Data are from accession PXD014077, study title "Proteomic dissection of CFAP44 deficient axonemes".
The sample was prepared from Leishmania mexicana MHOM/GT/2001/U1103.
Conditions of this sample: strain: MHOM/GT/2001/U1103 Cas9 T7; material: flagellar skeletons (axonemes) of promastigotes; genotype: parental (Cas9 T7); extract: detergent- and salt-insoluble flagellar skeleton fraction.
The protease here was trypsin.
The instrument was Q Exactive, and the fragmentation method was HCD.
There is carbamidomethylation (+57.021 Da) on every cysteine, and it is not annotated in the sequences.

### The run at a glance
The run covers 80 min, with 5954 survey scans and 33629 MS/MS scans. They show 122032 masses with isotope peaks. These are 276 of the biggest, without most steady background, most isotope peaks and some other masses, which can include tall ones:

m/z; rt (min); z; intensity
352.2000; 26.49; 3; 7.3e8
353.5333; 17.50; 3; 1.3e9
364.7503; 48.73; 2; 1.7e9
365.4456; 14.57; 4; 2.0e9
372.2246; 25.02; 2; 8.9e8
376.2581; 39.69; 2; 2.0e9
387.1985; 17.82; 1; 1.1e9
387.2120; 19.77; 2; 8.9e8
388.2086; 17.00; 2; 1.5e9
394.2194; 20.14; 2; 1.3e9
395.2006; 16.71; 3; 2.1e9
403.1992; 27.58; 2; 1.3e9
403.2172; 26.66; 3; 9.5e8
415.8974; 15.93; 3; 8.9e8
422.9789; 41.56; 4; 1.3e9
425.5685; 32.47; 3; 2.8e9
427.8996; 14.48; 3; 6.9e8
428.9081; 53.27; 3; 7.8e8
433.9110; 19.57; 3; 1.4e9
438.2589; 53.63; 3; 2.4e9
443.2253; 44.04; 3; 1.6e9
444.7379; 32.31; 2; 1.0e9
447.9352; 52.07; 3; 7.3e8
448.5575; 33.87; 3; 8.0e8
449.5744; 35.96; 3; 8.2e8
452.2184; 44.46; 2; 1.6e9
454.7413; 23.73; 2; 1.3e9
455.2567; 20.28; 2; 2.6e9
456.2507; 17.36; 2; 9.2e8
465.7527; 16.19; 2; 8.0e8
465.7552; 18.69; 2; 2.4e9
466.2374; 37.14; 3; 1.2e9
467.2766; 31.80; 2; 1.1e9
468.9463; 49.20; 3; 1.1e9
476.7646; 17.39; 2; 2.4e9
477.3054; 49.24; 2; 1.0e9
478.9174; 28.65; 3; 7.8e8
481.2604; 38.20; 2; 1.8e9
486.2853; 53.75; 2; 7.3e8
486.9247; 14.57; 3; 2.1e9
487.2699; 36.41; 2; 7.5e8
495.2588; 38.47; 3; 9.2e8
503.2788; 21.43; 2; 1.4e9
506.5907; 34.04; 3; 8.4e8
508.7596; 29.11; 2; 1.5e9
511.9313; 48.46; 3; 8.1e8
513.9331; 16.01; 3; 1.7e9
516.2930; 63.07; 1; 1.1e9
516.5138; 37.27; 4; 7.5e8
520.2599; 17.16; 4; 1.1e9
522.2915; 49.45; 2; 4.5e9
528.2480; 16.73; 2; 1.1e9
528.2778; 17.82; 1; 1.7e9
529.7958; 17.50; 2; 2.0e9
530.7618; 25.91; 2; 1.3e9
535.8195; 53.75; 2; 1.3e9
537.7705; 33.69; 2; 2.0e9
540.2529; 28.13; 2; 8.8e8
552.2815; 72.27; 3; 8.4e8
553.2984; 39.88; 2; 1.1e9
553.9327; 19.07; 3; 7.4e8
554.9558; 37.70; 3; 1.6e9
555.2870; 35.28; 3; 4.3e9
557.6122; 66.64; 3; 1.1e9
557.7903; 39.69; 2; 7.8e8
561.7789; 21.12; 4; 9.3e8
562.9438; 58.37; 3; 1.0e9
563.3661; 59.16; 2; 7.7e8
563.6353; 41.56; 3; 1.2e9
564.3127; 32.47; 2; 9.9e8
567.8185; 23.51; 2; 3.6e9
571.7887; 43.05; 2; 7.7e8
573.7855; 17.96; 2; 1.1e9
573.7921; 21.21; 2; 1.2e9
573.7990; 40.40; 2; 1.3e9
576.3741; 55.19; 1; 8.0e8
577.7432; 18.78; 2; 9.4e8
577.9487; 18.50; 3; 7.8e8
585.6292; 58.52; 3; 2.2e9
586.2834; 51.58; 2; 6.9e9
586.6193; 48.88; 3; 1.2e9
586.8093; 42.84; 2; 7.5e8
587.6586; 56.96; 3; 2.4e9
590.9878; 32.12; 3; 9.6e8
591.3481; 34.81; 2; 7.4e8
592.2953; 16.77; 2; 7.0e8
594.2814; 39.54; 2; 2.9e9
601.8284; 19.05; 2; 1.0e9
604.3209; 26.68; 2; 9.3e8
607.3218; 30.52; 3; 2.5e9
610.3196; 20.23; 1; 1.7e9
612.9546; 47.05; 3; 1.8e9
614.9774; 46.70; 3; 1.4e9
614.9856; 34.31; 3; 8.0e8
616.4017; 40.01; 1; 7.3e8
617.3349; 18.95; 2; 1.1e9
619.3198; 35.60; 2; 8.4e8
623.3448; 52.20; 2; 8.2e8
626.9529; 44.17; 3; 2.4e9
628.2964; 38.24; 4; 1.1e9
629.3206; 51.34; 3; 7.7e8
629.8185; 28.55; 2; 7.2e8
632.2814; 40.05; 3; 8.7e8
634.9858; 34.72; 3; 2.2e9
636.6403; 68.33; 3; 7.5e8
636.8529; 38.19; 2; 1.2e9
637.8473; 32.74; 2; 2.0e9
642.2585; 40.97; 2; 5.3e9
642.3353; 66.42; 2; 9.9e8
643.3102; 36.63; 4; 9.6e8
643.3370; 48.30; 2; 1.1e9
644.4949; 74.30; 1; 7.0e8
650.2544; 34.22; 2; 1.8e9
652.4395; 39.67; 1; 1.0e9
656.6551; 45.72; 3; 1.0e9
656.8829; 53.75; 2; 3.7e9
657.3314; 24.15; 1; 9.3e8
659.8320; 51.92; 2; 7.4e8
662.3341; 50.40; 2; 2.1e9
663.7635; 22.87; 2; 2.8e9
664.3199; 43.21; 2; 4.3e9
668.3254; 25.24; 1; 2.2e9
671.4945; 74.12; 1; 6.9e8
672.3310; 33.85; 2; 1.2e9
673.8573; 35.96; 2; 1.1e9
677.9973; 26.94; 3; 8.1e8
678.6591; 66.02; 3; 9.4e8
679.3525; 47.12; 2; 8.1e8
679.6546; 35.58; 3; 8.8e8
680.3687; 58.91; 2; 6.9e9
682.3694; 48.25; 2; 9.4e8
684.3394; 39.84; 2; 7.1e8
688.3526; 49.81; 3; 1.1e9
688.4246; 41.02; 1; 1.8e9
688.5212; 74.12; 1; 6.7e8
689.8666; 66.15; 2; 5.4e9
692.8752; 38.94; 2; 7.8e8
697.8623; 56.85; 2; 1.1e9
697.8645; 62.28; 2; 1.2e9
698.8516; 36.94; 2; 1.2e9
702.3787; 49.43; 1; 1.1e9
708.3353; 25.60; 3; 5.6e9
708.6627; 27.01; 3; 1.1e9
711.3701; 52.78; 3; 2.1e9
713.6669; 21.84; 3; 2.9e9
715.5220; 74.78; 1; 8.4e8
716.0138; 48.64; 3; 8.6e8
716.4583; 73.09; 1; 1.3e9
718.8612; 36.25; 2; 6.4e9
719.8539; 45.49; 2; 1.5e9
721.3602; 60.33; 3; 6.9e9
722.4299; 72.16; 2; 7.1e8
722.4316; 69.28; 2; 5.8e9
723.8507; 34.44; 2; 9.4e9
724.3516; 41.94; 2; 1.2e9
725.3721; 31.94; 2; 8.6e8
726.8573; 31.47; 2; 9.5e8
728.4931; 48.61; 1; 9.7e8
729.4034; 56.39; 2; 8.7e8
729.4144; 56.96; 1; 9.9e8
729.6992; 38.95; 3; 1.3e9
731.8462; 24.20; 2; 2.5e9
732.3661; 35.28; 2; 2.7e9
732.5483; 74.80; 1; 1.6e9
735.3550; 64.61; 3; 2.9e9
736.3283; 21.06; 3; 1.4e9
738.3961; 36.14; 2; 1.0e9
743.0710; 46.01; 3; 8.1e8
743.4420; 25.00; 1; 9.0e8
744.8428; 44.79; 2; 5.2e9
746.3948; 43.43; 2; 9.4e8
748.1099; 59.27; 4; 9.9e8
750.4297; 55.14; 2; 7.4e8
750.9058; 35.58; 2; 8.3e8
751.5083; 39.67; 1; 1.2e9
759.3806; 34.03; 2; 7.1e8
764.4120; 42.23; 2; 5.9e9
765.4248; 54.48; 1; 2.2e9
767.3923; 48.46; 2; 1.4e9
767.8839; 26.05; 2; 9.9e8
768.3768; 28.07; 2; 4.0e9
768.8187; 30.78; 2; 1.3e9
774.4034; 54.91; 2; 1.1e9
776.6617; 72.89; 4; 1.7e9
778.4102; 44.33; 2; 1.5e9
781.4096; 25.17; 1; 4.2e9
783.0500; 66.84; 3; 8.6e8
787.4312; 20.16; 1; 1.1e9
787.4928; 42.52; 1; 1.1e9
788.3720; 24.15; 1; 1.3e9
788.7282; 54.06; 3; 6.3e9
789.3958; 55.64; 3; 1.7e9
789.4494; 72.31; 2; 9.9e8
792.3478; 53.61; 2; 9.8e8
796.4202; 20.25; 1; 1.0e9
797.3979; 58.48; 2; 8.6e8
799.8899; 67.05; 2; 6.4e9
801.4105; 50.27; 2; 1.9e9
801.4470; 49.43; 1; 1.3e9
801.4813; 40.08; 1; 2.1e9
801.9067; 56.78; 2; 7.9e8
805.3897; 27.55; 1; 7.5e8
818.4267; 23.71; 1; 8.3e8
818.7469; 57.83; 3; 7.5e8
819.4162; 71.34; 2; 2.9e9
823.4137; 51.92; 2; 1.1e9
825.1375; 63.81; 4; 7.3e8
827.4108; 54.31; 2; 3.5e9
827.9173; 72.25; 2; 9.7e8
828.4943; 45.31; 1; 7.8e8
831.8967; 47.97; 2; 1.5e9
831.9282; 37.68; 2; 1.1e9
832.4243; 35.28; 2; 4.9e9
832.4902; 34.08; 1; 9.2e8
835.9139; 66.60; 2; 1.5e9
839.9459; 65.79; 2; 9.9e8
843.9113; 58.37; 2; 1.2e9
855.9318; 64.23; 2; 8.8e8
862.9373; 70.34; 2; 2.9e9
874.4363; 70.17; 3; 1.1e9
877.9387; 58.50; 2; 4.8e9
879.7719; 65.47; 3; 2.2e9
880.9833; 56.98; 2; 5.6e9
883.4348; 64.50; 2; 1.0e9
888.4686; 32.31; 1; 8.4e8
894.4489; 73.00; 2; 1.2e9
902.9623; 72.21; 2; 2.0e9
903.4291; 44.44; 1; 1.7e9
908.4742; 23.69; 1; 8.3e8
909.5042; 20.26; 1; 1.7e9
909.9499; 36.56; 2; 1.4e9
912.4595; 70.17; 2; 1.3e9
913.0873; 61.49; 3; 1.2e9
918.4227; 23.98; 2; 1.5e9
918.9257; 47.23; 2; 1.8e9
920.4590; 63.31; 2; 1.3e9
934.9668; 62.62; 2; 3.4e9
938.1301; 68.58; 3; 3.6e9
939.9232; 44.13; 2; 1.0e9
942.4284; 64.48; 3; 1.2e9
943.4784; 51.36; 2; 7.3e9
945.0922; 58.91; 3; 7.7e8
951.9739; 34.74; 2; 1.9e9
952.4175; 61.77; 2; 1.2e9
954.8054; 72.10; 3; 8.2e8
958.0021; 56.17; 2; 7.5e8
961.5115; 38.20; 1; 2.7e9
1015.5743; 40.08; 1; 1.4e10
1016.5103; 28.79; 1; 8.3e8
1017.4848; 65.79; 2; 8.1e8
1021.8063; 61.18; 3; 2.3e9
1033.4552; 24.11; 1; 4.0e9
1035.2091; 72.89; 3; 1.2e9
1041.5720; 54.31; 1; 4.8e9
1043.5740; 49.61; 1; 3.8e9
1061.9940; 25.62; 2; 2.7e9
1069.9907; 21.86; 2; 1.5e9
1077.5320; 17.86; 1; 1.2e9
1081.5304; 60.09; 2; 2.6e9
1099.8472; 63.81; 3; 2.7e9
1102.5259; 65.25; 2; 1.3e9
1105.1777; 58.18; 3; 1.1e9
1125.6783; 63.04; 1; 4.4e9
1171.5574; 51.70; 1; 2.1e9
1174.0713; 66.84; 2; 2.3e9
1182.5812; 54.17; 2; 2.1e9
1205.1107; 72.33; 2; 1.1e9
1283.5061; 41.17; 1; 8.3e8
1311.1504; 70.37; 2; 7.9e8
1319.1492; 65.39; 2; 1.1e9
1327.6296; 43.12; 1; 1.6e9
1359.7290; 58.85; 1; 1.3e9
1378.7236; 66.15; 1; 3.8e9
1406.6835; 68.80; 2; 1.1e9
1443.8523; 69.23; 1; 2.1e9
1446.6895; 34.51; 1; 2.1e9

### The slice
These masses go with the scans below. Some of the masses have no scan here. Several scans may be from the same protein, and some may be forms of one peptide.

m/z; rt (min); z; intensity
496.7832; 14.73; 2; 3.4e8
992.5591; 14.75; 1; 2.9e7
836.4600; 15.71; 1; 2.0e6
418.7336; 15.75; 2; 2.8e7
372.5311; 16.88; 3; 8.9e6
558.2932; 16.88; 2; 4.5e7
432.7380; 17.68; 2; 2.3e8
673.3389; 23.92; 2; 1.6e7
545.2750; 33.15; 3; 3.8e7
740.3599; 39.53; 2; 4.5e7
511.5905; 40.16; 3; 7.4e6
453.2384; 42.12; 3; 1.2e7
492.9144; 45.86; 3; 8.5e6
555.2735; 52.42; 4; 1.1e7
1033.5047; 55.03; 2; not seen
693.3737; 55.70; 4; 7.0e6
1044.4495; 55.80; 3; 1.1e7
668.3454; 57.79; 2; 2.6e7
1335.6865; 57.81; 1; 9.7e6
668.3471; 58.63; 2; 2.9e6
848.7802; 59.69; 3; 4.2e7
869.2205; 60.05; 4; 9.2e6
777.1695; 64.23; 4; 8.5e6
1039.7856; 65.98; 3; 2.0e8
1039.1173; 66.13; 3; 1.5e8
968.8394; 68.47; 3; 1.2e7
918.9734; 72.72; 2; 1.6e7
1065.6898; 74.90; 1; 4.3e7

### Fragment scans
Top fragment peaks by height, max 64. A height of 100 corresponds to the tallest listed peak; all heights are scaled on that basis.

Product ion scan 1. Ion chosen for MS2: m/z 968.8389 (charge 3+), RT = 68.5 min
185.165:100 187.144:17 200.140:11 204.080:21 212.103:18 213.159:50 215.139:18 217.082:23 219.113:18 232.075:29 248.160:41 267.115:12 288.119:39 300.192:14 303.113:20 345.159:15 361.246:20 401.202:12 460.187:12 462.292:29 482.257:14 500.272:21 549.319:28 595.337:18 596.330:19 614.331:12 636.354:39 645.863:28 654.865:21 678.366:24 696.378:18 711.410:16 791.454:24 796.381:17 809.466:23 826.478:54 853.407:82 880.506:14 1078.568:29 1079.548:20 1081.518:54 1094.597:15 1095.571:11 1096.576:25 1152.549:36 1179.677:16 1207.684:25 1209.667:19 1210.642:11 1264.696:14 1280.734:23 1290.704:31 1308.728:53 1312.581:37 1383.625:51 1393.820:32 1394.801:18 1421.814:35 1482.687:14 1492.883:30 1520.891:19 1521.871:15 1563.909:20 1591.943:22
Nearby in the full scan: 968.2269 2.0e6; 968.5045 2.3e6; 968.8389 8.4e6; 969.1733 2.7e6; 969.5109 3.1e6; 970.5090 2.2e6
Identified fragments: y2 +TK (248.160), y3 +L (361.246), y4 +T (462.292), y5 +S (549.319), y6 +S (636.354), y7 +C (796.381), y8 +G (853.407), y10 +LD (1081.518), y11 +A (1152.549), y12 +C (1312.581), y13 +A (1383.625), y14 +V (1482.687), b2 +LV (213.159), b3 +S (300.192), b5 +EA (500.272), b8 +LGR (826.478), b11 +PNG (1094.597), b12 +L (1207.684), b13 +T (1308.728), b13^2 (654.865), b14 +L (1421.814), b14^2 (711.410), b15 +V (1520.891), b5-H2O (482.257), b13-H2O (1290.704), b13-H2O^2 (645.863), a2 (185.165), a12 (1179.677), a13 (1280.734), a14 (1393.820), a15 (1492.883), internal LT-CO (187.144), internal AC-CO (204.080), internal PN (212.103), internal LT (215.139), internal SE (217.082), internal AC (232.075), internal SEA (288.119), internal ACA (303.113), internal CAL (345.159), internal SEAL (401.202), internal CALD (460.187)
Matches:
* LVSEALGRPNGLTLVACALDGCSSTLTK isolated at M+1 99%
Source protein: CCR4-NOT transcription complex subunit 1 (LMXM_21_0800, E9AV48)

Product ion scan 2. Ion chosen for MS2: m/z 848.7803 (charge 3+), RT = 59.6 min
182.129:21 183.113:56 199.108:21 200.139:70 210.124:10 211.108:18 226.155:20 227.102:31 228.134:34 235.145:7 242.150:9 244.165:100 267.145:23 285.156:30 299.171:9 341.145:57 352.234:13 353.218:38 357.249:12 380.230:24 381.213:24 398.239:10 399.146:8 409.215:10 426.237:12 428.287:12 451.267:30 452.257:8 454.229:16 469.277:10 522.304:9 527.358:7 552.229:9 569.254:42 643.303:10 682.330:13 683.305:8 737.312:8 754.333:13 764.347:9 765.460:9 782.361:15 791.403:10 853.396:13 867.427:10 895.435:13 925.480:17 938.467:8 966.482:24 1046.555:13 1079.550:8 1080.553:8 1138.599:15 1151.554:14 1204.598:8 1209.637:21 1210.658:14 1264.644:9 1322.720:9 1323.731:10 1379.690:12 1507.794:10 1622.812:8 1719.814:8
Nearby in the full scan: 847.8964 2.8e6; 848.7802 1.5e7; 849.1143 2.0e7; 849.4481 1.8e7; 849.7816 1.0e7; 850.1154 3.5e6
Identified fragments: y2 +PK (244.165), y3 +L (357.249), y4 +A (428.287), y5 +V (527.358), y7 +HT (765.460), y8 +C (925.480), y10 +NV (1138.599), y11 +A (1209.637), y12 +L (1322.720), y14 +GQ (1507.794), y15 +D (1622.812), b2 +QV (228.134), b3 +G (285.156), b4 +L (398.239), b5 +A (469.277), y2-H2O (226.155), b2-H2O (210.124), b2-NH3 (211.108), b3-H2O (267.145), b4-H2O (380.230), b4-NH3 (381.213), b5-H2O (451.267), b8-H2O (791.403), b12-H2O (1204.598), a2 (200.139), internal PE-CO (199.108), internal PE (227.102), internal QL (242.150), internal GQL (299.171), internal PEN (341.145), internal CHT (399.146), internal HTVA (409.215), internal PENL (454.229), internal PENLD (569.254), y12 13C (1323.731)
Matches:
* QVGLAPENLDGQLANVCHTVALPK 99%
Source protein: CCR4-NOT transcription complex subunit 1 (LMXM_21_0800, E9AV48)

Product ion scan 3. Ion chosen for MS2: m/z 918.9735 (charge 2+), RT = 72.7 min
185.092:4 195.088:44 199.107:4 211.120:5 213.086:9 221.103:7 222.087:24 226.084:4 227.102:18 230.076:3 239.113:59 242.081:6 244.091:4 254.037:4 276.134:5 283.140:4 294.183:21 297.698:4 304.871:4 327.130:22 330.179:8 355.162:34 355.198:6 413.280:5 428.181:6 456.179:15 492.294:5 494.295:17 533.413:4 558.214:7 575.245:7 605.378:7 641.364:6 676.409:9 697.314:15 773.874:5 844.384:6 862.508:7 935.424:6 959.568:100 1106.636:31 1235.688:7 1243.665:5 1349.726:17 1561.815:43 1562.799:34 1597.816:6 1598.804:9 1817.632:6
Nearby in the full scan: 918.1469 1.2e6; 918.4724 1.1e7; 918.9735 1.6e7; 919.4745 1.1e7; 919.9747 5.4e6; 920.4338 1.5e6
Identified fragments: y4 (492.294), y5 +L (605.378), y6 +A (676.409), y8 +SV (862.508), y9 +P (959.568), y10 +F (1106.636), y11 +E (1235.688), y12 +N (1349.726), y14 +PD (1561.815), b2 +FQ (276.134), internal PDN (327.130), internal PSVA (355.198)
Matches:
* FQPDNEFPSVALFLGR 99%
Source protein: CCR4-NOT transcription complex subunit 1 (LMXM_21_0800, E9AV48)

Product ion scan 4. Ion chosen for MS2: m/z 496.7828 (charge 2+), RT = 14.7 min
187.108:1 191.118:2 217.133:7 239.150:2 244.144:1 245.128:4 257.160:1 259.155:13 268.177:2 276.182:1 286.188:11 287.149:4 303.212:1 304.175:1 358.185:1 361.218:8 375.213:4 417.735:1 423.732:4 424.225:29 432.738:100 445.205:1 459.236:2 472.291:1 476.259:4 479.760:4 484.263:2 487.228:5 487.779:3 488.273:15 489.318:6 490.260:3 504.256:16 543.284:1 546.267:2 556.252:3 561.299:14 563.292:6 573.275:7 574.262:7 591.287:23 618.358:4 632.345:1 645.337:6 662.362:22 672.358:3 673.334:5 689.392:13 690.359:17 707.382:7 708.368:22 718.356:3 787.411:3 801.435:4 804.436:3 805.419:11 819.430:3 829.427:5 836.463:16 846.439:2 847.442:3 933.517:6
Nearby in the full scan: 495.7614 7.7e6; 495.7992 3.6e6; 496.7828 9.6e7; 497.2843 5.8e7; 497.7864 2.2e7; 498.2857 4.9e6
Identified fragments: y2 +RK (303.212), y4 +SV (489.318), y5 +E (618.358), y6 +A (689.392), y7 +F (836.463), b2 +RF (304.175), b3 +A (375.213), b4 +E (504.256), b5 +S (591.287), b6 +V (690.359), b7^2 +R (423.732), y2-NH3 (286.188), y4-NH3 (472.291), y7-NH3 (819.430), b2-NH3 (287.149), b3-NH3 (358.185), b4-NH3 (487.228), b5-H2O (573.275), b5-NH3 (574.262), b6-NH3 (673.334), b7-NH3 (829.427), a2 (276.182), a4 (476.259), a5 (563.292), a6 (662.362), parent-H2O^2 (487.779), parent-NH3^2 (488.273)
Matches:
* RFAESVRK 90%
Source protein: Uncharacterized protein (LMXM_19_1160, E9AS67)

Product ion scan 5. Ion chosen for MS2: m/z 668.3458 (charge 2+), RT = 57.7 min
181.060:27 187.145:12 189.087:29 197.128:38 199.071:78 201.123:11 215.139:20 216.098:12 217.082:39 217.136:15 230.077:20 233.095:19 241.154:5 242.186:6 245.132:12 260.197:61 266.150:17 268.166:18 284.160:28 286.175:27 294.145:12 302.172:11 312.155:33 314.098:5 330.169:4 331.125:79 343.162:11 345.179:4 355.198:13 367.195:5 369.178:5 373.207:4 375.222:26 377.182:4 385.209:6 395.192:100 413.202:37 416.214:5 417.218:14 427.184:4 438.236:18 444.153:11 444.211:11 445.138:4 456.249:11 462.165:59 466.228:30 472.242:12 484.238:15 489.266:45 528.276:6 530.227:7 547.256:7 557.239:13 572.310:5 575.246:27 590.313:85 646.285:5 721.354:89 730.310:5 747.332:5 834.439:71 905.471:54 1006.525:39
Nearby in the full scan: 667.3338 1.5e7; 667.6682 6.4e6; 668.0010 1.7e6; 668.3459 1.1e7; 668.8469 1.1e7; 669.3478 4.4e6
Identified fragments: y2 +LK (260.197), y3 +D (375.222), y4 +N (489.266), y5 +T (590.313), y6 +M (721.354), y7 +L (834.439), y8 +A (905.471), y9 +T (1006.525), b2 +ES (217.082), b3 +L (330.169), y2-H2O (242.186), y4-NH3 (472.242), b2-H2O (199.071), b3-H2O (312.155), b4-H2O (413.202), b5-H2O (484.238), a2 (189.087), a3 (302.172), internal LT-CO (187.145), internal LT-H2O (197.128), internal SL (201.123), internal LT (215.139), internal TN (216.098), internal LM-CO (217.136), internal ND (230.077), internal MT (233.095), internal LM (245.132), internal LTA-H2O (268.166), internal LTA (286.175), internal TND (331.125), internal NDL (343.162), internal SLTA (373.207), internal TALM (417.218), internal TNDL (444.211), internal MTND (462.165)
Matches:
* ESLTALMTNDLK 99%
Source protein: CCR4-NOT transcription complex subunit 1 (LMXM_21_0800, E9AV48)

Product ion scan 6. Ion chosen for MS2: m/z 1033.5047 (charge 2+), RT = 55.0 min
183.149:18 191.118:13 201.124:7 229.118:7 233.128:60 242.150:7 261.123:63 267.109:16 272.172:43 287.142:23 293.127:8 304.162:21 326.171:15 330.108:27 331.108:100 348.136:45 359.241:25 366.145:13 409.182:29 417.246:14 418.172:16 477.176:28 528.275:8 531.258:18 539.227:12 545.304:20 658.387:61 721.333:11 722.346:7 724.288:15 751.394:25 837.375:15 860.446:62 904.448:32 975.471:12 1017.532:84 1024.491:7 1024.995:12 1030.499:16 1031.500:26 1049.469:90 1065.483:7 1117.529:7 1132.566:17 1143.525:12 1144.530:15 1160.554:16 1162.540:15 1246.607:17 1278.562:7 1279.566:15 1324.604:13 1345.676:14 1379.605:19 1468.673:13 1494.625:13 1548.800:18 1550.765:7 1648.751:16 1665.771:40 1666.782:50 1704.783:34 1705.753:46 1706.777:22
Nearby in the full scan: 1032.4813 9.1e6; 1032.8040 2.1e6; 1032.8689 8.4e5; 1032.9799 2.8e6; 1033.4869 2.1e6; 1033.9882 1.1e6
Identified fragments: y3 +AIR (359.241), y5 +GE (545.304), y9 (904.448), y10 +I (1017.532), y11 +D (1132.566), y12 +N (1246.607), y13 +V (1345.676), y14^2 +R (751.394), b2 +[+42.0106]-ML (287.142), b5 +YDR (721.333), b8 +VND (1049.469), y5-NH3 (528.275), parent-H2O^2 (1024.491), parent-NH3^2 (1024.995)
Matches:
* [+42.0106]-MLYDRVNDIGSSQGEAIR 99%
Source protein: CCR4-NOT transcription complex subunit 1 (LMXM_21_0800, E9AV48)

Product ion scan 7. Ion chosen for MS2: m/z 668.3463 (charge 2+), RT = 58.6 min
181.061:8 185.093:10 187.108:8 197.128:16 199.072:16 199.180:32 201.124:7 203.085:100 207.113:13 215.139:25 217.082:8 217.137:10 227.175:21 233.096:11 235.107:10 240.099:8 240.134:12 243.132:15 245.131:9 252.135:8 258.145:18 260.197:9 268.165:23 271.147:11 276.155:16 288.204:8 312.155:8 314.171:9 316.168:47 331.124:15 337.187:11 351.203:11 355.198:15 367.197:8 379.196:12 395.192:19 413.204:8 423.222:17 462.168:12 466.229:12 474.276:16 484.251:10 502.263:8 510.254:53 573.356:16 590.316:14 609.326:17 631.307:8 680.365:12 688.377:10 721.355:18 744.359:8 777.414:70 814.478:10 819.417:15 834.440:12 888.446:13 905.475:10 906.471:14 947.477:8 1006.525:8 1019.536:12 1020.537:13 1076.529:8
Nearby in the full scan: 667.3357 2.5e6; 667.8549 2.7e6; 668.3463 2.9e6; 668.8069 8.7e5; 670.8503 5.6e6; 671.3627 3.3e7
The same precursor as scan 5. Shared peaks include scan 5's b2, y2, y5, y6, y7, y8 and y9.
Identified fragments: y2 +LK (260.197), y5 +TND (590.316), y6 +M (721.355), y7 +L (834.440), y8 +A (905.475), y9 +T (1006.525), b2 +ES (217.082), y8-NH3 (888.446), b2-H2O (199.072), b3-H2O (312.155), b4-H2O (413.204)
Matches:
* ESLTALMTNDLK 90%
Source protein: CCR4-NOT transcription complex subunit 1 (LMXM_21_0800, E9AV48)

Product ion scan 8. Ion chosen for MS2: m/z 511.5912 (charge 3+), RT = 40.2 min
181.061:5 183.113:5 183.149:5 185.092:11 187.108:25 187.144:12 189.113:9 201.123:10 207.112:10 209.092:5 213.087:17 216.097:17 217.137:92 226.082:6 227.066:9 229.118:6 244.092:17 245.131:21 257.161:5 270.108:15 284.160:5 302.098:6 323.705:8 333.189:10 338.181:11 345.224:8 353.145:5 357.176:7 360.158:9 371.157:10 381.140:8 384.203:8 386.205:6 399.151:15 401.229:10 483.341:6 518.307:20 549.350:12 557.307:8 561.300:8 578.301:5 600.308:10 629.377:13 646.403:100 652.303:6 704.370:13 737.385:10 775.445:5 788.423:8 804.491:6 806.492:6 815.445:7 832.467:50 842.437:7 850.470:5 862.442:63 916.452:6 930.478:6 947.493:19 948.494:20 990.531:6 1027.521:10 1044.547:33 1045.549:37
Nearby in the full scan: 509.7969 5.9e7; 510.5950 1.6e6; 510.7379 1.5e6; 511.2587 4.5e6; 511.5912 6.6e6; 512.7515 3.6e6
Identified fragments: y4 (549.350), y5 +P (646.403), y5^2 (323.705), y6 +E (775.445), y7 +G (832.467), y8 +D (947.493), y9 +P (1044.547), b2 +ML (245.131), b3 +D (360.158), y5-NH3 (629.377), y7-NH3 (815.445), y9-NH3 (1027.521), a2 (217.137), internal PD-CO (185.092), internal LD-CO (201.123), internal PD (213.087), internal DQ-CO (216.097), internal LD (229.118), internal DQ (244.092), internal PDG (270.108), internal DGE (302.098), internal LDQ (357.176), internal PDGE (399.151), internal PFR (401.229), y8 13C (948.494), y9 13C (1045.549)
Matches:
* MLDQPDGEPFRVK isolated at M+1 99%
Source protein: CCR4-NOT transcription complex subunit 1 (LMXM_21_0800, E9AV48)

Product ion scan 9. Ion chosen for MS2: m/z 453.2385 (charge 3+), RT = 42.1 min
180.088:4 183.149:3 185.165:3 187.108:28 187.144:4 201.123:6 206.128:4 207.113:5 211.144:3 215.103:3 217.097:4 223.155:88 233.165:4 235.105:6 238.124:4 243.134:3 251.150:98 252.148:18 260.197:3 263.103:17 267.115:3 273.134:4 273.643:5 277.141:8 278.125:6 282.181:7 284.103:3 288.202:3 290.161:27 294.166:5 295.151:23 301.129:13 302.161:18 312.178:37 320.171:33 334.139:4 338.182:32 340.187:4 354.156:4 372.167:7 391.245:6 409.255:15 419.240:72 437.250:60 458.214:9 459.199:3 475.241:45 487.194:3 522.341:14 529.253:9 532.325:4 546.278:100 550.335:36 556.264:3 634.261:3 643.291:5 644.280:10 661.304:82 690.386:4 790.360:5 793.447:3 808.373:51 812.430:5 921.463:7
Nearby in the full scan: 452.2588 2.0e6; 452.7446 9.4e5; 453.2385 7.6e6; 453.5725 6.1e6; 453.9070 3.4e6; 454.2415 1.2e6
Identified fragments: y2 +HR (312.178), y3 +Y (475.241), y3^2 (238.124), y4 +A (546.278), y4^2 (273.643), y5 +D (661.304), y6 +F (808.373), y7 +I (921.463), b2 +HI (251.150), b3 +S (338.182), b4 +V (437.250), b5 +I (550.335), b7 +FD (812.430), y2-H2O (294.166), y2-NH3 (295.151), y3-NH3 (458.214), y4-NH3 (529.253), y5-H2O (643.291), y5-NH3 (644.280), y6-H2O (790.360), b3-H2O (320.171), b4-H2O (419.240), b5-H2O (532.325), a2 (223.155), a4 (409.255), a5 (522.341), internal SV (187.108), internal IS (201.123), internal FD (263.103), internal YH-CO (273.134), internal YH (301.129), internal FDA (334.139), internal AYH (372.167), internal DAYH (487.194)
Matches:
* HISVIFDAYHR 99%
Source protein: CCR4-NOT transcription complex subunit 1 (LMXM_21_0800, E9AV48)

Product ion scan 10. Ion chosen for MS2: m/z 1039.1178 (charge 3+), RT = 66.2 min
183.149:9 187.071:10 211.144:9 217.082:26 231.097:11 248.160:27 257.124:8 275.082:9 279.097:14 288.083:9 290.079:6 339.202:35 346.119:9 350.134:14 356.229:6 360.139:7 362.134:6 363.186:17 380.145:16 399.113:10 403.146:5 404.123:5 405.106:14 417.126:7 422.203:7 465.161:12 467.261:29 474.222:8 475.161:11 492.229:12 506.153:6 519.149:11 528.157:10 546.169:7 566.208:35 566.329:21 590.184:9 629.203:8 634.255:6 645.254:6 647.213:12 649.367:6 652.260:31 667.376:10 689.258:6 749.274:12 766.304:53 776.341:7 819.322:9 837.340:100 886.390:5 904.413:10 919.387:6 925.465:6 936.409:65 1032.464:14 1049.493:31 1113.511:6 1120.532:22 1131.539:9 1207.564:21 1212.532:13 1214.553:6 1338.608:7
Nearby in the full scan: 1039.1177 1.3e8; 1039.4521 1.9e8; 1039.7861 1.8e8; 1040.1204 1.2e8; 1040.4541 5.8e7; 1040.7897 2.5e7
Identified fragments: y2 +TK (248.160), y3 +D (363.186), y4 +E (492.229), y5 +C (652.260), y6 +N (766.304), y7 +A (837.340), y8 +V (936.409), y9 +L (1049.493), y10 +A (1120.532), y11 +S (1207.564), y12 +M (1338.608), b2 +DA (187.071), b3 +Y (350.134), b4 +D (465.161), b5 +T (566.208), b7 +PL (776.341), b9 +QQ (1032.464), b10 +V (1131.539), y4-H2O (474.222), y5-H2O (634.255), y6-NH3 (749.274), y8-NH3 (919.387), b6-H2O (645.254), b8-H2O (886.390), b10-H2O (1113.511), internal PL-CO (183.149), internal PL (211.144), internal DT (217.082), internal TE (231.097), internal QQ (257.124), internal NC (275.082), internal YD (279.097), internal DGD (288.083), internal CE (290.079), internal PLQ (339.202), internal ANC (346.119), internal TEE (360.139), internal YDT-H2O (362.134), internal YDT (380.145), internal NCE (404.123), internal CED (405.106), internal EDGD (417.126), internal PLQQ (467.261), internal ANCE (475.161), internal CEDT (506.153), internal NCED (519.149), internal PLQQV (566.329), internal PLQQVT (667.376)
Matches:
* DAYDTPLQQVTEEDGDMSALVANCEDTK 99%
Source protein: Uncharacterized protein (LMXM_19_1160, E9AS67)

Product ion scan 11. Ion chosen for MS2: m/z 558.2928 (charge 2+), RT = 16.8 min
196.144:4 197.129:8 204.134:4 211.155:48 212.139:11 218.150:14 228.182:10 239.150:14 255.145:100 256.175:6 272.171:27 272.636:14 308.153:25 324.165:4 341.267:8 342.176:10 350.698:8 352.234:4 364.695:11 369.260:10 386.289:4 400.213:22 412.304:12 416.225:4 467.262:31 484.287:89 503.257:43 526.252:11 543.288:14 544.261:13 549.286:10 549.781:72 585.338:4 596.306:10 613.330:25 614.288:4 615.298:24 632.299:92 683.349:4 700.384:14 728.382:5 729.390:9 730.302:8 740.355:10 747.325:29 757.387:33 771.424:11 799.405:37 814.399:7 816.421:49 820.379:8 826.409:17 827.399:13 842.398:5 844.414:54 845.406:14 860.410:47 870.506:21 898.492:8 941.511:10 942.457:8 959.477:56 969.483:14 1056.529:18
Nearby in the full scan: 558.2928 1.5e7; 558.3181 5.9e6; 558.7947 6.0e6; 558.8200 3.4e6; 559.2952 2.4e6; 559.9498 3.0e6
Identified fragments: y2 +PR (272.171), y4 +GS (416.225), y5 +S (503.257), y6 +E (632.299), y7 +D (747.325), y8 +L (860.410), y9 +V (959.477), b2 +RV (256.175), b3 +L (369.260), b4 +D (484.287), b5 +E (613.330), b7 +SG (757.387), b8 +S (844.414), y2-NH3 (255.145), y3-NH3 (342.176), y6-H2O (614.288), y7-NH3 (730.302), y8-H2O (842.398), y9-NH3 (942.457), b2-NH3 (239.150), b3-NH3 (352.234), b4-NH3 (467.262), b5-NH3 (596.306), b7-NH3 (740.355), b8-H2O (826.409), a2 (228.182), a3 (341.267), a5 (585.338), a7 (729.390), a8 (816.421), parent-H2O^2 (549.286), parent-NH3^2 (549.781)
Matches:
* RVLDESGSPR 99%
Source protein: CCR4-NOT transcription complex subunit 1 (LMXM_21_0800, E9AV48)

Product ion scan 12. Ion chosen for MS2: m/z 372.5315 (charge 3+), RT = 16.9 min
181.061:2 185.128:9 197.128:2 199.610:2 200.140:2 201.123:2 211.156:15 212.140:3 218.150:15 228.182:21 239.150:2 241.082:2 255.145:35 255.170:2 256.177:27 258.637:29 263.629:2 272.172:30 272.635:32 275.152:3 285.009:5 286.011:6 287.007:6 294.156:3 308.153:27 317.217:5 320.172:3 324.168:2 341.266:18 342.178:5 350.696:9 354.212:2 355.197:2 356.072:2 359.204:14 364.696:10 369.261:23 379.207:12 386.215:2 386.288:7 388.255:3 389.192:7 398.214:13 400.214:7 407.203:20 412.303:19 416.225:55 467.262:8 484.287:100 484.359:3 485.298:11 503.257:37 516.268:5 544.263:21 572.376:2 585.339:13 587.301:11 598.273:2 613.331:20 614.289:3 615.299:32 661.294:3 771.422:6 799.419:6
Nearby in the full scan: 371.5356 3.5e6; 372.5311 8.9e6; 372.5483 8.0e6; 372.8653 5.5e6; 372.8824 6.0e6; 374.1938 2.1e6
The same neutral mass as scan 11, in a different charge state and at about the same time. Recurring here: that scan's b2, b3, b4, b5, y2, y4 and y5.
Identified fragments: y2 +PR (272.172), y3 +S (359.204), y4 +G (416.225), y5 +S (503.257), b2 +RV (256.177), b3 +L (369.261), b4 +D (484.287), b5 +E (613.331), y2-NH3 (255.145), y3-NH3 (342.178), y4-H2O (398.214), y4-H2O^2 (199.610), y6-H2O (614.289), b2-NH3 (239.150), b4-NH3 (467.262), a2 (228.182), a3 (341.266), a5 (585.339)
Matches:
* RVLDESGSPR 99%
Source protein: CCR4-NOT transcription complex subunit 1 (LMXM_21_0800, E9AV48)
Likely also present: RYSHAIAVAK (3+), giving y2 (218.150), y3 (317.217), b2 (320.172), y4 (388.255), b3 (407.203), b4 (544.263), y6 (572.376), b5 (615.299), b7 (799.419)

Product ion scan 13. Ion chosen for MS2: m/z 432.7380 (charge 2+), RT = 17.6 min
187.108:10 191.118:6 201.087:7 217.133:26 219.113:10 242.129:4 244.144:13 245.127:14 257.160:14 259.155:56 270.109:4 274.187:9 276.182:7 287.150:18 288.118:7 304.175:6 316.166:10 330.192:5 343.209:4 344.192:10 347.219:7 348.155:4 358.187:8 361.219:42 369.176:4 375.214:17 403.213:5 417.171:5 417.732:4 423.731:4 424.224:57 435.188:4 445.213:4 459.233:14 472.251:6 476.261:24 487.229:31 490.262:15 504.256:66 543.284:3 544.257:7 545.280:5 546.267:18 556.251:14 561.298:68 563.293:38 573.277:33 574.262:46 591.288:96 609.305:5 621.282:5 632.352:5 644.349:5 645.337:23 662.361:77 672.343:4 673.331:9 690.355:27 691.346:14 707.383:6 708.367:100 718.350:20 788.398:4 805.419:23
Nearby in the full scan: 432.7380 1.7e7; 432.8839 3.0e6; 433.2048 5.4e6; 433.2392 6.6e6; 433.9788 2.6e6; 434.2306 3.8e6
Relative to scan 4, this peptide measures about 128.09 Da lighter. Recurring here: that scan's b2, b3, b4, b5 and b6. Shifted by that mass: scan 4's y4 to 361.219 (y3 here), y5 to 490.262 (y4 here), y6 to 561.298 (y5 here), y7 to 708.367 (y6 here).
Identified fragments: y2 +VR (274.187), y3 +S (361.219), y4 +E (490.262), y5 +A (561.298), y6 +F (708.367), b2 +RF (304.175), b3 +A (375.214), b4 +E (504.256), b5 +S (591.288), b6 +V (690.355), y2-NH3 (257.160), y3-H2O (343.209), y3-NH3 (344.192), y4-H2O (472.251), y5-H2O (543.284), y6-NH3 (691.346), b2-NH3 (287.150), b3-NH3 (358.187), b4-NH3 (487.229), b5-H2O (573.277), b5-NH3 (574.262), b6-H2O (672.343), b6-NH3 (673.331), a2 (276.182), a3 (347.219), a4 (476.261), a5 (563.293), a6 (662.361), parent-H2O^2 (423.731), parent-NH3^2 (424.224), internal SV (187.108), internal FA-CO (191.118), internal AE (201.087), internal FA (219.113), internal AES-H2O (270.109), internal AES (288.118), internal FAE (348.155), internal FAES (435.188)
Matches:
* RFAESVR 99%
Source protein: Uncharacterized protein (LMXM_19_1160, E9AS67)

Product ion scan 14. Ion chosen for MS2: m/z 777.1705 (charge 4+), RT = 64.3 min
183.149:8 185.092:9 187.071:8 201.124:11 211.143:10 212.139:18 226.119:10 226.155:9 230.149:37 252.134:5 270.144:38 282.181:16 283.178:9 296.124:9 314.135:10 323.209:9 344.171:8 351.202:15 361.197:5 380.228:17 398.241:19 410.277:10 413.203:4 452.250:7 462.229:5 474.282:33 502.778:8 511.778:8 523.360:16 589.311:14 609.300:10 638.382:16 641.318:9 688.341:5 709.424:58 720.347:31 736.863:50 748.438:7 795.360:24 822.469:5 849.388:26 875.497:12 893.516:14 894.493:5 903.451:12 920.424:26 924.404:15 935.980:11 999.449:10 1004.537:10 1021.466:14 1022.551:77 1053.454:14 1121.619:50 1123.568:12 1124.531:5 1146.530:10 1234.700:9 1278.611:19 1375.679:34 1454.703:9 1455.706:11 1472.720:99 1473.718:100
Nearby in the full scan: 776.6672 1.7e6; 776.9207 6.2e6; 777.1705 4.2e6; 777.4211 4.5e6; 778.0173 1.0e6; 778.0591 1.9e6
Identified fragments: y2 +WR (361.197), y3 +L (474.282), y4 +D (589.311), y5 +M (720.347), y6 +E (849.388), y7 +A (920.424), y8 +T (1021.466), y11 +GVT (1278.611), y12 +P (1375.679), y12^2 (688.341), y13 +P (1472.720), y13^2 (736.863), b2 +KP (226.155), b4 +LA (410.277), b5 +I (523.360), b6 +D (638.382), b7 +A (709.424), b9 +PS (893.516), b10 +E (1022.551), b10^2 (511.778), b11 +V (1121.619), b12 +L (1234.700), y2-NH3 (344.171), y13-H2O (1454.703), y13-NH3 (1455.706), b9-H2O (875.497), b10-H2O (1004.537), b10-H2O^2 (502.778), internal PL-CO (183.149), internal PS (185.092), internal DA (187.071), internal VT (201.124), internal PL (211.143), internal TK-H2O (212.139), internal TK (230.149), internal PPG (252.134), internal PAT (270.144), internal PLA (282.181), internal PSE-H2O (296.124), internal PSE (314.135), internal KPP (323.209), internal PPGV (351.202), internal KPPG (380.228), internal PATK (398.241), internal PSEV (413.203), internal PPGVT (452.250), y13 13C (1473.718)
Matches:
* KPLAIDAPSEVLPATKPPGVTTAEMDLWR isolated at M+2 99%
Source protein: CCR4-NOT transcription complex subunit 1 (LMXM_21_0800, E9AV48)

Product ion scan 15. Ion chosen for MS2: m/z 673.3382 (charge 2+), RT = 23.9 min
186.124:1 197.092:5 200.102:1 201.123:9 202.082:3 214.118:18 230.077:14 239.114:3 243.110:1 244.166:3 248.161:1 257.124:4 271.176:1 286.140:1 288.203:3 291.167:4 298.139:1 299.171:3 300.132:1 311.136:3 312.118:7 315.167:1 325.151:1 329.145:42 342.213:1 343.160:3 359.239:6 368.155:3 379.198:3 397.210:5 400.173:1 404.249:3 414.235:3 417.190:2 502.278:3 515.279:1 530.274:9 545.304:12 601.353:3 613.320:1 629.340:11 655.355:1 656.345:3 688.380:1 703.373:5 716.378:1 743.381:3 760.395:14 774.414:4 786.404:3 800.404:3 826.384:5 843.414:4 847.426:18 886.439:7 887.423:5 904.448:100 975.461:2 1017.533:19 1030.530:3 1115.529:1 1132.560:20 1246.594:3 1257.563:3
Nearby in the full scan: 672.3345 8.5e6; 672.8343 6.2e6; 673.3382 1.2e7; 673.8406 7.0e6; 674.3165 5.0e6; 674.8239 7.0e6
Relative to scan 6, the neutral mass is about 720.33 Da lighter. Shared peaks include scan 6's y3, y5, y9, y10, y11 and y12. Shifted by that mass: scan 6's b8 to 329.145 (b3 here).
Identified fragments: y2 +IR (288.203), y3 +A (359.239), y5 +GE (545.304), y7 +SQ (760.395), y8 +S (847.426), y9 +G (904.448), y10 +I (1017.533), y11 +D (1132.560), y12 +N (1246.594), b2 +VN (214.118), b3 +D (329.145), y2-NH3 (271.176), y3-NH3 (342.213), y6-H2O (655.355), y9-H2O (886.439), y9-NH3 (887.423), y11-NH3 (1115.529), b2-NH3 (197.092), b3-H2O (311.136), b3-NH3 (312.118), a2 (186.124), internal ND-CO (202.082), internal ND (230.077), internal DIG (286.140), internal NDI (343.160)
Matches:
* VNDIGSSQGEAIR 99%
Source protein: CCR4-NOT transcription complex subunit 1 (LMXM_21_0800, E9AV48)

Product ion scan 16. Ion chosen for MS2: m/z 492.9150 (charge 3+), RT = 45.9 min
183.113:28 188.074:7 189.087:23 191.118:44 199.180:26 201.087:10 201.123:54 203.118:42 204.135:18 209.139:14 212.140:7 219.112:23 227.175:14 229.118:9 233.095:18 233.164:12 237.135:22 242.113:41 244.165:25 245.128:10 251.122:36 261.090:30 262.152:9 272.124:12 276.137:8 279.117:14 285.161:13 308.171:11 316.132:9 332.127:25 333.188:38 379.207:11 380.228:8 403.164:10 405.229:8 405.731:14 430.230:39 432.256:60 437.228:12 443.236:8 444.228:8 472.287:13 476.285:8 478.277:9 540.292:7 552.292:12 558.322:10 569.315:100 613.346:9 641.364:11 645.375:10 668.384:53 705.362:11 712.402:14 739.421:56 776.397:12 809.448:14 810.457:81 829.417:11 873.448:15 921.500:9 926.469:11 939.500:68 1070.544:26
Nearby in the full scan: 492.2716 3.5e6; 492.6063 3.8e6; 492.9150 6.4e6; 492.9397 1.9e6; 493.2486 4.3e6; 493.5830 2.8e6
Identified fragments: y2 +SR (262.152), y3 +A (333.188), y4 +V (432.256), y5 +H (569.315), y5^2 (285.161), y6 +V (668.384), y7 +A (739.421), y8 +A (810.457), y8^2 (405.731), y9 +E (939.500), y10 +M (1070.544), b2 +ST (189.087), y2-NH3 (245.128), y5-NH3 (552.292), b3-H2O (242.113), internal AF-CO (191.118), internal EA (201.087), internal VH-CO (209.139), internal AF (219.112), internal ME-CO (233.095), internal VH (237.135), internal FM-CO (251.122), internal ME (261.090), internal EAA (272.124), internal FM (279.117), internal AVH (308.171), internal MEA (332.127), internal AAVH (379.207), internal MEAA (403.164)
Matches:
* STAFMEAAVHVASR 99%
Source protein: CCR4-NOT transcription complex subunit 1 (LMXM_21_0800, E9AV48)
Likely also present: EVLLFPAM[+15.9949]KPEGK (3+), giving y2 (204.135), b2 (229.118), y4 (430.230), y5 (558.322), y6 (705.362), y7 (776.397), y8 (873.448)

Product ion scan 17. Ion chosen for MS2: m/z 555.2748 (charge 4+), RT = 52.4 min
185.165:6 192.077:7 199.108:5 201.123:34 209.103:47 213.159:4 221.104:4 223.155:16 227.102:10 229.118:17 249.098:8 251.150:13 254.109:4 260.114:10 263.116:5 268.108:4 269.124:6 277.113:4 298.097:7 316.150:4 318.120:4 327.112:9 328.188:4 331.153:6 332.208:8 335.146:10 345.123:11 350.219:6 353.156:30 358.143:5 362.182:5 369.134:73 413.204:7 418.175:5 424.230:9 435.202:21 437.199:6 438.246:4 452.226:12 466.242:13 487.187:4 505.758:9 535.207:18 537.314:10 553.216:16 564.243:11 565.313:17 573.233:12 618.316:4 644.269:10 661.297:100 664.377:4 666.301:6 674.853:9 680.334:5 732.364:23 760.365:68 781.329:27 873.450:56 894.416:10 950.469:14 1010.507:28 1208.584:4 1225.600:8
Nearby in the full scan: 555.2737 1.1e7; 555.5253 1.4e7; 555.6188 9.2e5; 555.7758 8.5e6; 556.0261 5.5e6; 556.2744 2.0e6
Identified fragments: y3 +MER (435.202), y4 +E (564.243), y5 +P (661.297), y5^2 (331.153), y6 +V (760.365), y7 +I (873.450), y8 +H (1010.507), y8^2 (505.758), y10 +SQ (1225.600), b2 +AH (209.103), b3 +C (369.134), b5 +PS (553.216), b5^2 (277.113), b6 +L (666.301), b7 +D (781.329), b8 +L (894.416), y3-NH3 (418.175), y5-NH3 (644.269), b5-H2O (535.207), b5-H2O^2 (268.108), internal LV-CO (185.165), internal PE-CO (199.108), internal SL (201.123), internal LV (213.159), internal HI-CO (223.155), internal PE (227.102), internal LD (229.118), internal HI (251.150), internal HC (298.097), internal SLD (316.150), internal CPS-H2O (327.112), internal DLV (328.188), internal SQH-H2O (335.146), internal CPS (345.123), internal HIV (350.219), internal SQH (353.156), internal PEM (358.143), internal PSLD (413.204), internal VSQH (452.226), internal SQHI (466.242), internal PEME (487.187)
Matches:
* AHCPSLDLVSQHIVPEMER 99%
Source protein: CCR4-NOT transcription complex subunit 1 (LMXM_21_0800, E9AV48)

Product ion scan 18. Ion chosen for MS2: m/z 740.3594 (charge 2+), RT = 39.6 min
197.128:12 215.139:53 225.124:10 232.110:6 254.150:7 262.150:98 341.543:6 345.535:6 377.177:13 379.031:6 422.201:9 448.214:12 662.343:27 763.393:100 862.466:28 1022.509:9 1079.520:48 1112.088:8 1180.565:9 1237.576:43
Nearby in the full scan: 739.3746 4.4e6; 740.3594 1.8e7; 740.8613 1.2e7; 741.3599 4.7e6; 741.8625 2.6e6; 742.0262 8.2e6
Identified fragments: y2 +SR (262.150), y3 +D (377.177), y4 +A (448.214), y6 +TL (662.343), y7 +T (763.393), y8 +V (862.466), y9 +C (1022.509), y10 +G (1079.520), y11 +T (1180.565), y12 +G (1237.576), b2-H2O (225.124), a2 (215.139)
Matches:
* ELGTGCVTTLADSR 99%
Source protein: CCR4-NOT transcription complex subunit 1 (LMXM_21_0800, E9AV48)

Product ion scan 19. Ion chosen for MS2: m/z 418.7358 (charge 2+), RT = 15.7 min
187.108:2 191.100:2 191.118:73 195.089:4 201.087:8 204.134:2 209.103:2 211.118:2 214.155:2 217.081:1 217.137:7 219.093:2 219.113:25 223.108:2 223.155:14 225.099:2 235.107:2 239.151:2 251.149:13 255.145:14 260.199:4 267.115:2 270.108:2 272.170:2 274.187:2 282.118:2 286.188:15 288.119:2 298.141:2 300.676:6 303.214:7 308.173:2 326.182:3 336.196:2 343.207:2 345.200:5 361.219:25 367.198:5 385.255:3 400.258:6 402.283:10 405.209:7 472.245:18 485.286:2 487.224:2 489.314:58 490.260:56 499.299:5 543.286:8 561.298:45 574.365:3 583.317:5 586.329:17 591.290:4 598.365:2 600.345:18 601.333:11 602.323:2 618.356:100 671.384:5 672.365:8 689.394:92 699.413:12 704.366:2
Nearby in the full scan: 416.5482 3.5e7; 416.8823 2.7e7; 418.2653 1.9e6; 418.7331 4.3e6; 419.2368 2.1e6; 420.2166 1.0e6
Relative to scan 4, the neutral mass is about 156.09 Da lighter. Recurring here: scan 4's y2, y4, y5 and y6. Moved by the same mass: that scan's b3 to 219.113 (b2 here).
Identified fragments: y2 +RK (303.214), y3 +V (402.283), y4 +S (489.314), y5 +E (618.356), y6 +A (689.394), y6^2 (345.200), b2 +FA (219.113), y2-NH3 (286.188), y3-NH3 (385.255), y5-H2O (600.345), y5-NH3 (601.333), y5-H2O^2 (300.676), y6-H2O (671.384), y6-NH3 (672.365), y6-H2O^2 (336.196), a2 (191.118), internal SV (187.108), internal AE (201.087), internal ES (217.081), internal AES-H2O (270.108), internal AES (288.119), internal SVR (343.207)
Matches:
* FAESVRK 99%
Source protein: Uncharacterized protein (LMXM_19_1160, E9AS67)

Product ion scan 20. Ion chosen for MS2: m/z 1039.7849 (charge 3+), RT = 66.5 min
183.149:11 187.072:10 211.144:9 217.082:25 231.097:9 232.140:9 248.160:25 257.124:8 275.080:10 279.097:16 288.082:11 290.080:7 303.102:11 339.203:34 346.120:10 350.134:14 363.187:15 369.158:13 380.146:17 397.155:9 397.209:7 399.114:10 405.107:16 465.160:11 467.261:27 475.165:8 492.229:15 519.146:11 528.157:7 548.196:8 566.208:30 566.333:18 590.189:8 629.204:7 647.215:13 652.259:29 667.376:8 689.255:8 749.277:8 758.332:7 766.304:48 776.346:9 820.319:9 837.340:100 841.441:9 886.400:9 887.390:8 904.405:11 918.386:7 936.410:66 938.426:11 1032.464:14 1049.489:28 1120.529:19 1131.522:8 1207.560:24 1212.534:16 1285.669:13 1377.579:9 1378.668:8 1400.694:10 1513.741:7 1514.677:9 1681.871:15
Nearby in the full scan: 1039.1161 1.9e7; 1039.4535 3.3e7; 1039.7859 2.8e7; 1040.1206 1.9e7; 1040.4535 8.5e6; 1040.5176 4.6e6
Identified fragments: y2 +TK (248.160), y3 +D (363.187), y4 +E (492.229), y5 +C (652.259), y6 +N (766.304), y7 +A (837.340), y8 +V (936.410), y9 +L (1049.489), y10 +A (1120.529), y11 +S (1207.560), b2 +DA (187.072), b3 +Y (350.134), b4 +D (465.160), b5 +T (566.208), b7 +PL (776.346), b8 +Q (904.405), b9 +Q (1032.464), b10 +V (1131.522), y6-NH3 (749.277), y7-NH3 (820.319), b5-H2O (548.196), b7-H2O (758.332), b8-H2O (886.400), internal PL-CO (183.149), internal PL (211.144), internal DT (217.082), internal TE (231.097), internal QQ (257.124), internal NC (275.080), internal YD (279.097), internal DGD (288.082), internal CE (290.080), internal PLQ (339.203), internal ANC (346.120), internal YDT (380.146), internal CED (405.107), internal PLQQ (467.261), internal TEED (475.165), internal PLQQV (566.333), internal PLQQVT (667.376)
Matches:
* DAYDTPLQQVTEEDGDMSALVANCEDTK isolated at M+2 99%
Source protein: Uncharacterized protein (LMXM_19_1160, E9AS67)

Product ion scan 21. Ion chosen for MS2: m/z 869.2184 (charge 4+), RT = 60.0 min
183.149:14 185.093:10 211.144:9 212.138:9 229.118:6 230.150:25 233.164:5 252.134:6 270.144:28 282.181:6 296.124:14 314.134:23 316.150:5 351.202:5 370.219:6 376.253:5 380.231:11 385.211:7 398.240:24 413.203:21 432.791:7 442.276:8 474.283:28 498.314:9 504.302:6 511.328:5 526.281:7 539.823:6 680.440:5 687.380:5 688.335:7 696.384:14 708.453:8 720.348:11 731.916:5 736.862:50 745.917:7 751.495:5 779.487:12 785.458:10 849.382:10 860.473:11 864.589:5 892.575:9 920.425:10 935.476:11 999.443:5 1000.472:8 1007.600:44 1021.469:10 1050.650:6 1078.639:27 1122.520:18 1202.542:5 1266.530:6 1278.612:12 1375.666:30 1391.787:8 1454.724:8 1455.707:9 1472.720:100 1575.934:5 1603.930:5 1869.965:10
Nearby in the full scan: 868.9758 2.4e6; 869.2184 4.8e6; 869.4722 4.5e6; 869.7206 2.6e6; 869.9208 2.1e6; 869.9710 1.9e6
Identified fragments: y3 +LWR (474.283), y5 +MD (720.348), y6 +E (849.382), y7 +A (920.425), y8 +T (1021.469), y9 +T (1122.520), y11 +GV (1278.612), y12 +P (1375.666), y12^2 (688.335), y13 +P (1472.720), y13^2 (736.862), y17 (1869.965), y17^2 (935.476), b3 +VNR (370.219), b4 +K (498.314), b6 +PL (708.453), b7 +A (779.487), b8 +I (892.575), b9 +D (1007.600), b9^2 (504.302), b10 +A (1078.639), b10^2 (539.823), b13^2 +PSE (696.384), b14^2 +V (745.917), b15 +L (1603.930), y13-H2O (1454.724), y13-NH3 (1455.707), b13-H2O^2 (687.380), a7 (751.495), internal PL-CO (183.149), internal PS (185.093), internal PL (211.144), internal TK-H2O (212.138), internal ID (229.118), internal TK (230.150), internal PPG (252.134), internal PAT (270.144), internal PLA (282.181), internal PSE-H2O (296.124), internal PSE (314.134), internal SEV (316.150), internal PPGV (351.202), internal KPPG (380.231), internal PATK (398.240), internal PSEV (413.203)
Matches:
* VNRKPLAIDAPSEVLPATKPPGVTTAEMDLWR isolated at M+1 99%
Source protein: CCR4-NOT transcription complex subunit 1 (LMXM_21_0800, E9AV48)

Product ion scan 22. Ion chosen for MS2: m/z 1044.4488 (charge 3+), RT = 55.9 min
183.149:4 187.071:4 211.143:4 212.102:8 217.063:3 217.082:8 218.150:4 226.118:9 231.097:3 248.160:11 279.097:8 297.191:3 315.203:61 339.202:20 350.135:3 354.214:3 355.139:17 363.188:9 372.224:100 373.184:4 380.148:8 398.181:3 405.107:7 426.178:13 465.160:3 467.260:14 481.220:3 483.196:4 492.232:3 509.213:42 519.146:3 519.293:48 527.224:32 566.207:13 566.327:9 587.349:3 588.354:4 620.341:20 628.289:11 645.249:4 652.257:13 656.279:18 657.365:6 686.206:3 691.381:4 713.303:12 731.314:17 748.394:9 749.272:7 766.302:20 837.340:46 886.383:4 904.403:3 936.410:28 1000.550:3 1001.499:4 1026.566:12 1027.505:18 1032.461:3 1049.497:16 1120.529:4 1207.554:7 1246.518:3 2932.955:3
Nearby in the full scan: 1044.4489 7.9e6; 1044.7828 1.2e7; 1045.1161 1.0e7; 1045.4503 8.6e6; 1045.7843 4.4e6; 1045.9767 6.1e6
Relative to scan 10, the neutral mass is about 15.99 Da heavier. The peaks in common include that scan's y4, y5, y6, y7, y8, y9, y10 and y11.
Identified fragments: y2 +TK (248.160), y3 +D (363.188), y4 +E (492.232), y5 +C (652.257), y6 +N (766.302), y7 +A (837.340), y8 +V (936.410), y9 +L (1049.497), y10 +A (1120.529), y11 +S (1207.554), b2 +DA (187.071), b3 +Y (350.135), b4 +D (465.160), b5 +T (566.207), b8 +PLQ (904.403), b9 +Q (1032.461), y6-NH3 (749.272), b6-H2O (645.249), b8-H2O (886.383), internal PLQ (339.202), internal CED (405.107), internal PLQQ (467.260), internal NCED (519.146), internal PLQQV (566.327)
Matches:
* DAYDTPLQQVTEEDGDM[+15.9949]SALVANCEDTK 99%
Source protein: Uncharacterized protein (LMXM_19_1160, E9AS67)

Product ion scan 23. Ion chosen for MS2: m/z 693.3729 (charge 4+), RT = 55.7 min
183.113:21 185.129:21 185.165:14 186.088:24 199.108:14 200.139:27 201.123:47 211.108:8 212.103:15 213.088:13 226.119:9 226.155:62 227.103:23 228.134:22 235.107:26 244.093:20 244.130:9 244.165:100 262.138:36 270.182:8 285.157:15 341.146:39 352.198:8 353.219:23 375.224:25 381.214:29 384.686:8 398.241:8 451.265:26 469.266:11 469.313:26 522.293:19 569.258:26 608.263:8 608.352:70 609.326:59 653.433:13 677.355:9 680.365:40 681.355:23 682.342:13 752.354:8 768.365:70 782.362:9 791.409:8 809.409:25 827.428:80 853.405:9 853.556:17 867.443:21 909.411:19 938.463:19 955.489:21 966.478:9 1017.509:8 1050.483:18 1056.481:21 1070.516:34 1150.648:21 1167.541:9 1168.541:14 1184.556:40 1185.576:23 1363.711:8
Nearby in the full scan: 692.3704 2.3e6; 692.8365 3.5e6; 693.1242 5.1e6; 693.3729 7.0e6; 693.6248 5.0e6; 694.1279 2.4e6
Identified fragments: y2 +PK (244.165), y4 +PK (469.313), y6 +AL (653.433), y8 +TV (853.556), y10 +CH (1150.648), y22^3 (791.409), b2 +QV (228.134), b3 +G (285.157), b4 +L (398.241), b8 (809.409), y2-H2O (226.155), b2-NH3 (211.108), b4-NH3 (381.214), b5-H2O (451.265), b7-H2O (677.355), a2 (200.139), internal VGL (270.182), internal PEN (341.146), internal PENLD (569.258)
Matches:
* QVGLAPENLDGQLANVCHTVALPKPK isolated at M+1 75%
* QVGLAPENLDGQLAN[+0.9840]VCHTVALPKPK 10%
Source protein: CCR4-NOT transcription complex subunit 1 (LMXM_21_0800, E9AV48)

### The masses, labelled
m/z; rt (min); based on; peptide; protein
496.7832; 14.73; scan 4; RFAESVRK; Uncharacterized protein (E9AS67)
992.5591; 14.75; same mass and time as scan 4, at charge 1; RFAESVRK; Uncharacterized protein (E9AS67)
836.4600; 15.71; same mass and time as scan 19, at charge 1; FAESVRK; Uncharacterized protein (E9AS67)
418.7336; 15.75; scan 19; FAESVRK; Uncharacterized protein (E9AS67)
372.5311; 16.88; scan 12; RVLDESGSPR; CCR4-NOT transcription complex subunit 1 (E9AV48)
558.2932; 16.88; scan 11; RVLDESGSPR; CCR4-NOT transcription complex subunit 1 (E9AV48)
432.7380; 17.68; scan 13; RFAESVR; Uncharacterized protein (E9AS67)
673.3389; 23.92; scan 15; VNDIGSSQGEAIR; CCR4-NOT transcription complex subunit 1 (E9AV48)
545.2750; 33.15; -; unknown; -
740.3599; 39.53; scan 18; ELGTGCVTTLADSR; CCR4-NOT transcription complex subunit 1 (E9AV48)
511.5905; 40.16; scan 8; MLDQPDGEPFRVK isolated at M+1; CCR4-NOT transcription complex subunit 1 (E9AV48)
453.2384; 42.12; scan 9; HISVIFDAYHR; CCR4-NOT transcription complex subunit 1 (E9AV48)
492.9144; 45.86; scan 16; STAFMEAAVHVASR; CCR4-NOT transcription complex subunit 1 (E9AV48)
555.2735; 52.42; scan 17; AHCPSLDLVSQHIVPEMER; CCR4-NOT transcription complex subunit 1 (E9AV48)
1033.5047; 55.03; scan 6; [+42.0106]-MLYDRVNDIGSSQGEAIR; CCR4-NOT transcription complex subunit 1 (E9AV48)
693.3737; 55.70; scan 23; QVGLAPENLDGQLANVCHTVALPKPK isolated at M+1 (uncertain); CCR4-NOT transcription complex subunit 1 (E9AV48)
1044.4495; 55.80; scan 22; DAYDTPLQQVTEEDGDM[+15.9949]SALVANCEDTK; Uncharacterized protein (E9AS67)
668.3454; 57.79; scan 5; ESLTALMTNDLK; CCR4-NOT transcription complex subunit 1 (E9AV48)
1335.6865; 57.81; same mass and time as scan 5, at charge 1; ESLTALMTNDLK; CCR4-NOT transcription complex subunit 1 (E9AV48)
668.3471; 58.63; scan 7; ESLTALMTNDLK; CCR4-NOT transcription complex subunit 1 (E9AV48)
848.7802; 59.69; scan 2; QVGLAPENLDGQLANVCHTVALPK; CCR4-NOT transcription complex subunit 1 (E9AV48)
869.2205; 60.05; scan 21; VNRKPLAIDAPSEVLPATKPPGVTTAEMDLWR isolated at M+1; CCR4-NOT transcription complex subunit 1 (E9AV48)
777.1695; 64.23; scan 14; KPLAIDAPSEVLPATKPPGVTTAEMDLWR isolated at M+2; CCR4-NOT transcription complex subunit 1 (E9AV48)
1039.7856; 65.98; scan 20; DAYDTPLQQVTEEDGDMSALVANCEDTK isolated at M+2; Uncharacterized protein (E9AS67)
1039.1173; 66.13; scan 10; DAYDTPLQQVTEEDGDMSALVANCEDTK; Uncharacterized protein (E9AS67)
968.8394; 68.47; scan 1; LVSEALGRPNGLTLVACALDGCSSTLTK isolated at M+1; CCR4-NOT transcription complex subunit 1 (E9AV48)
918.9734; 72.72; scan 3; FQPDNEFPSVALFLGR; CCR4-NOT transcription complex subunit 1 (E9AV48)
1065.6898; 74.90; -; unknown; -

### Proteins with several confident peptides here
- Scans 1, 2, 3, 5, 6, 7, 8, 9, 11, 12, 14, 15, 16, 17, 18, 21 and 23: 15 peptides of CCR4-NOT transcription complex subunit 1 (LMXM_21_0800, E9AV48). These scans cover residues 1-18, 73-112, 167-192, 207-220, 302-341, 362-407, 452-470 and 508-517 of its 2253 residues.
- Scans 4, 10, 13, 19, 20 and 22: 4 peptides of Uncharacterized protein (LMXM_19_1160, E9AS67). These scans cover residues 274-309 of its 369 residues.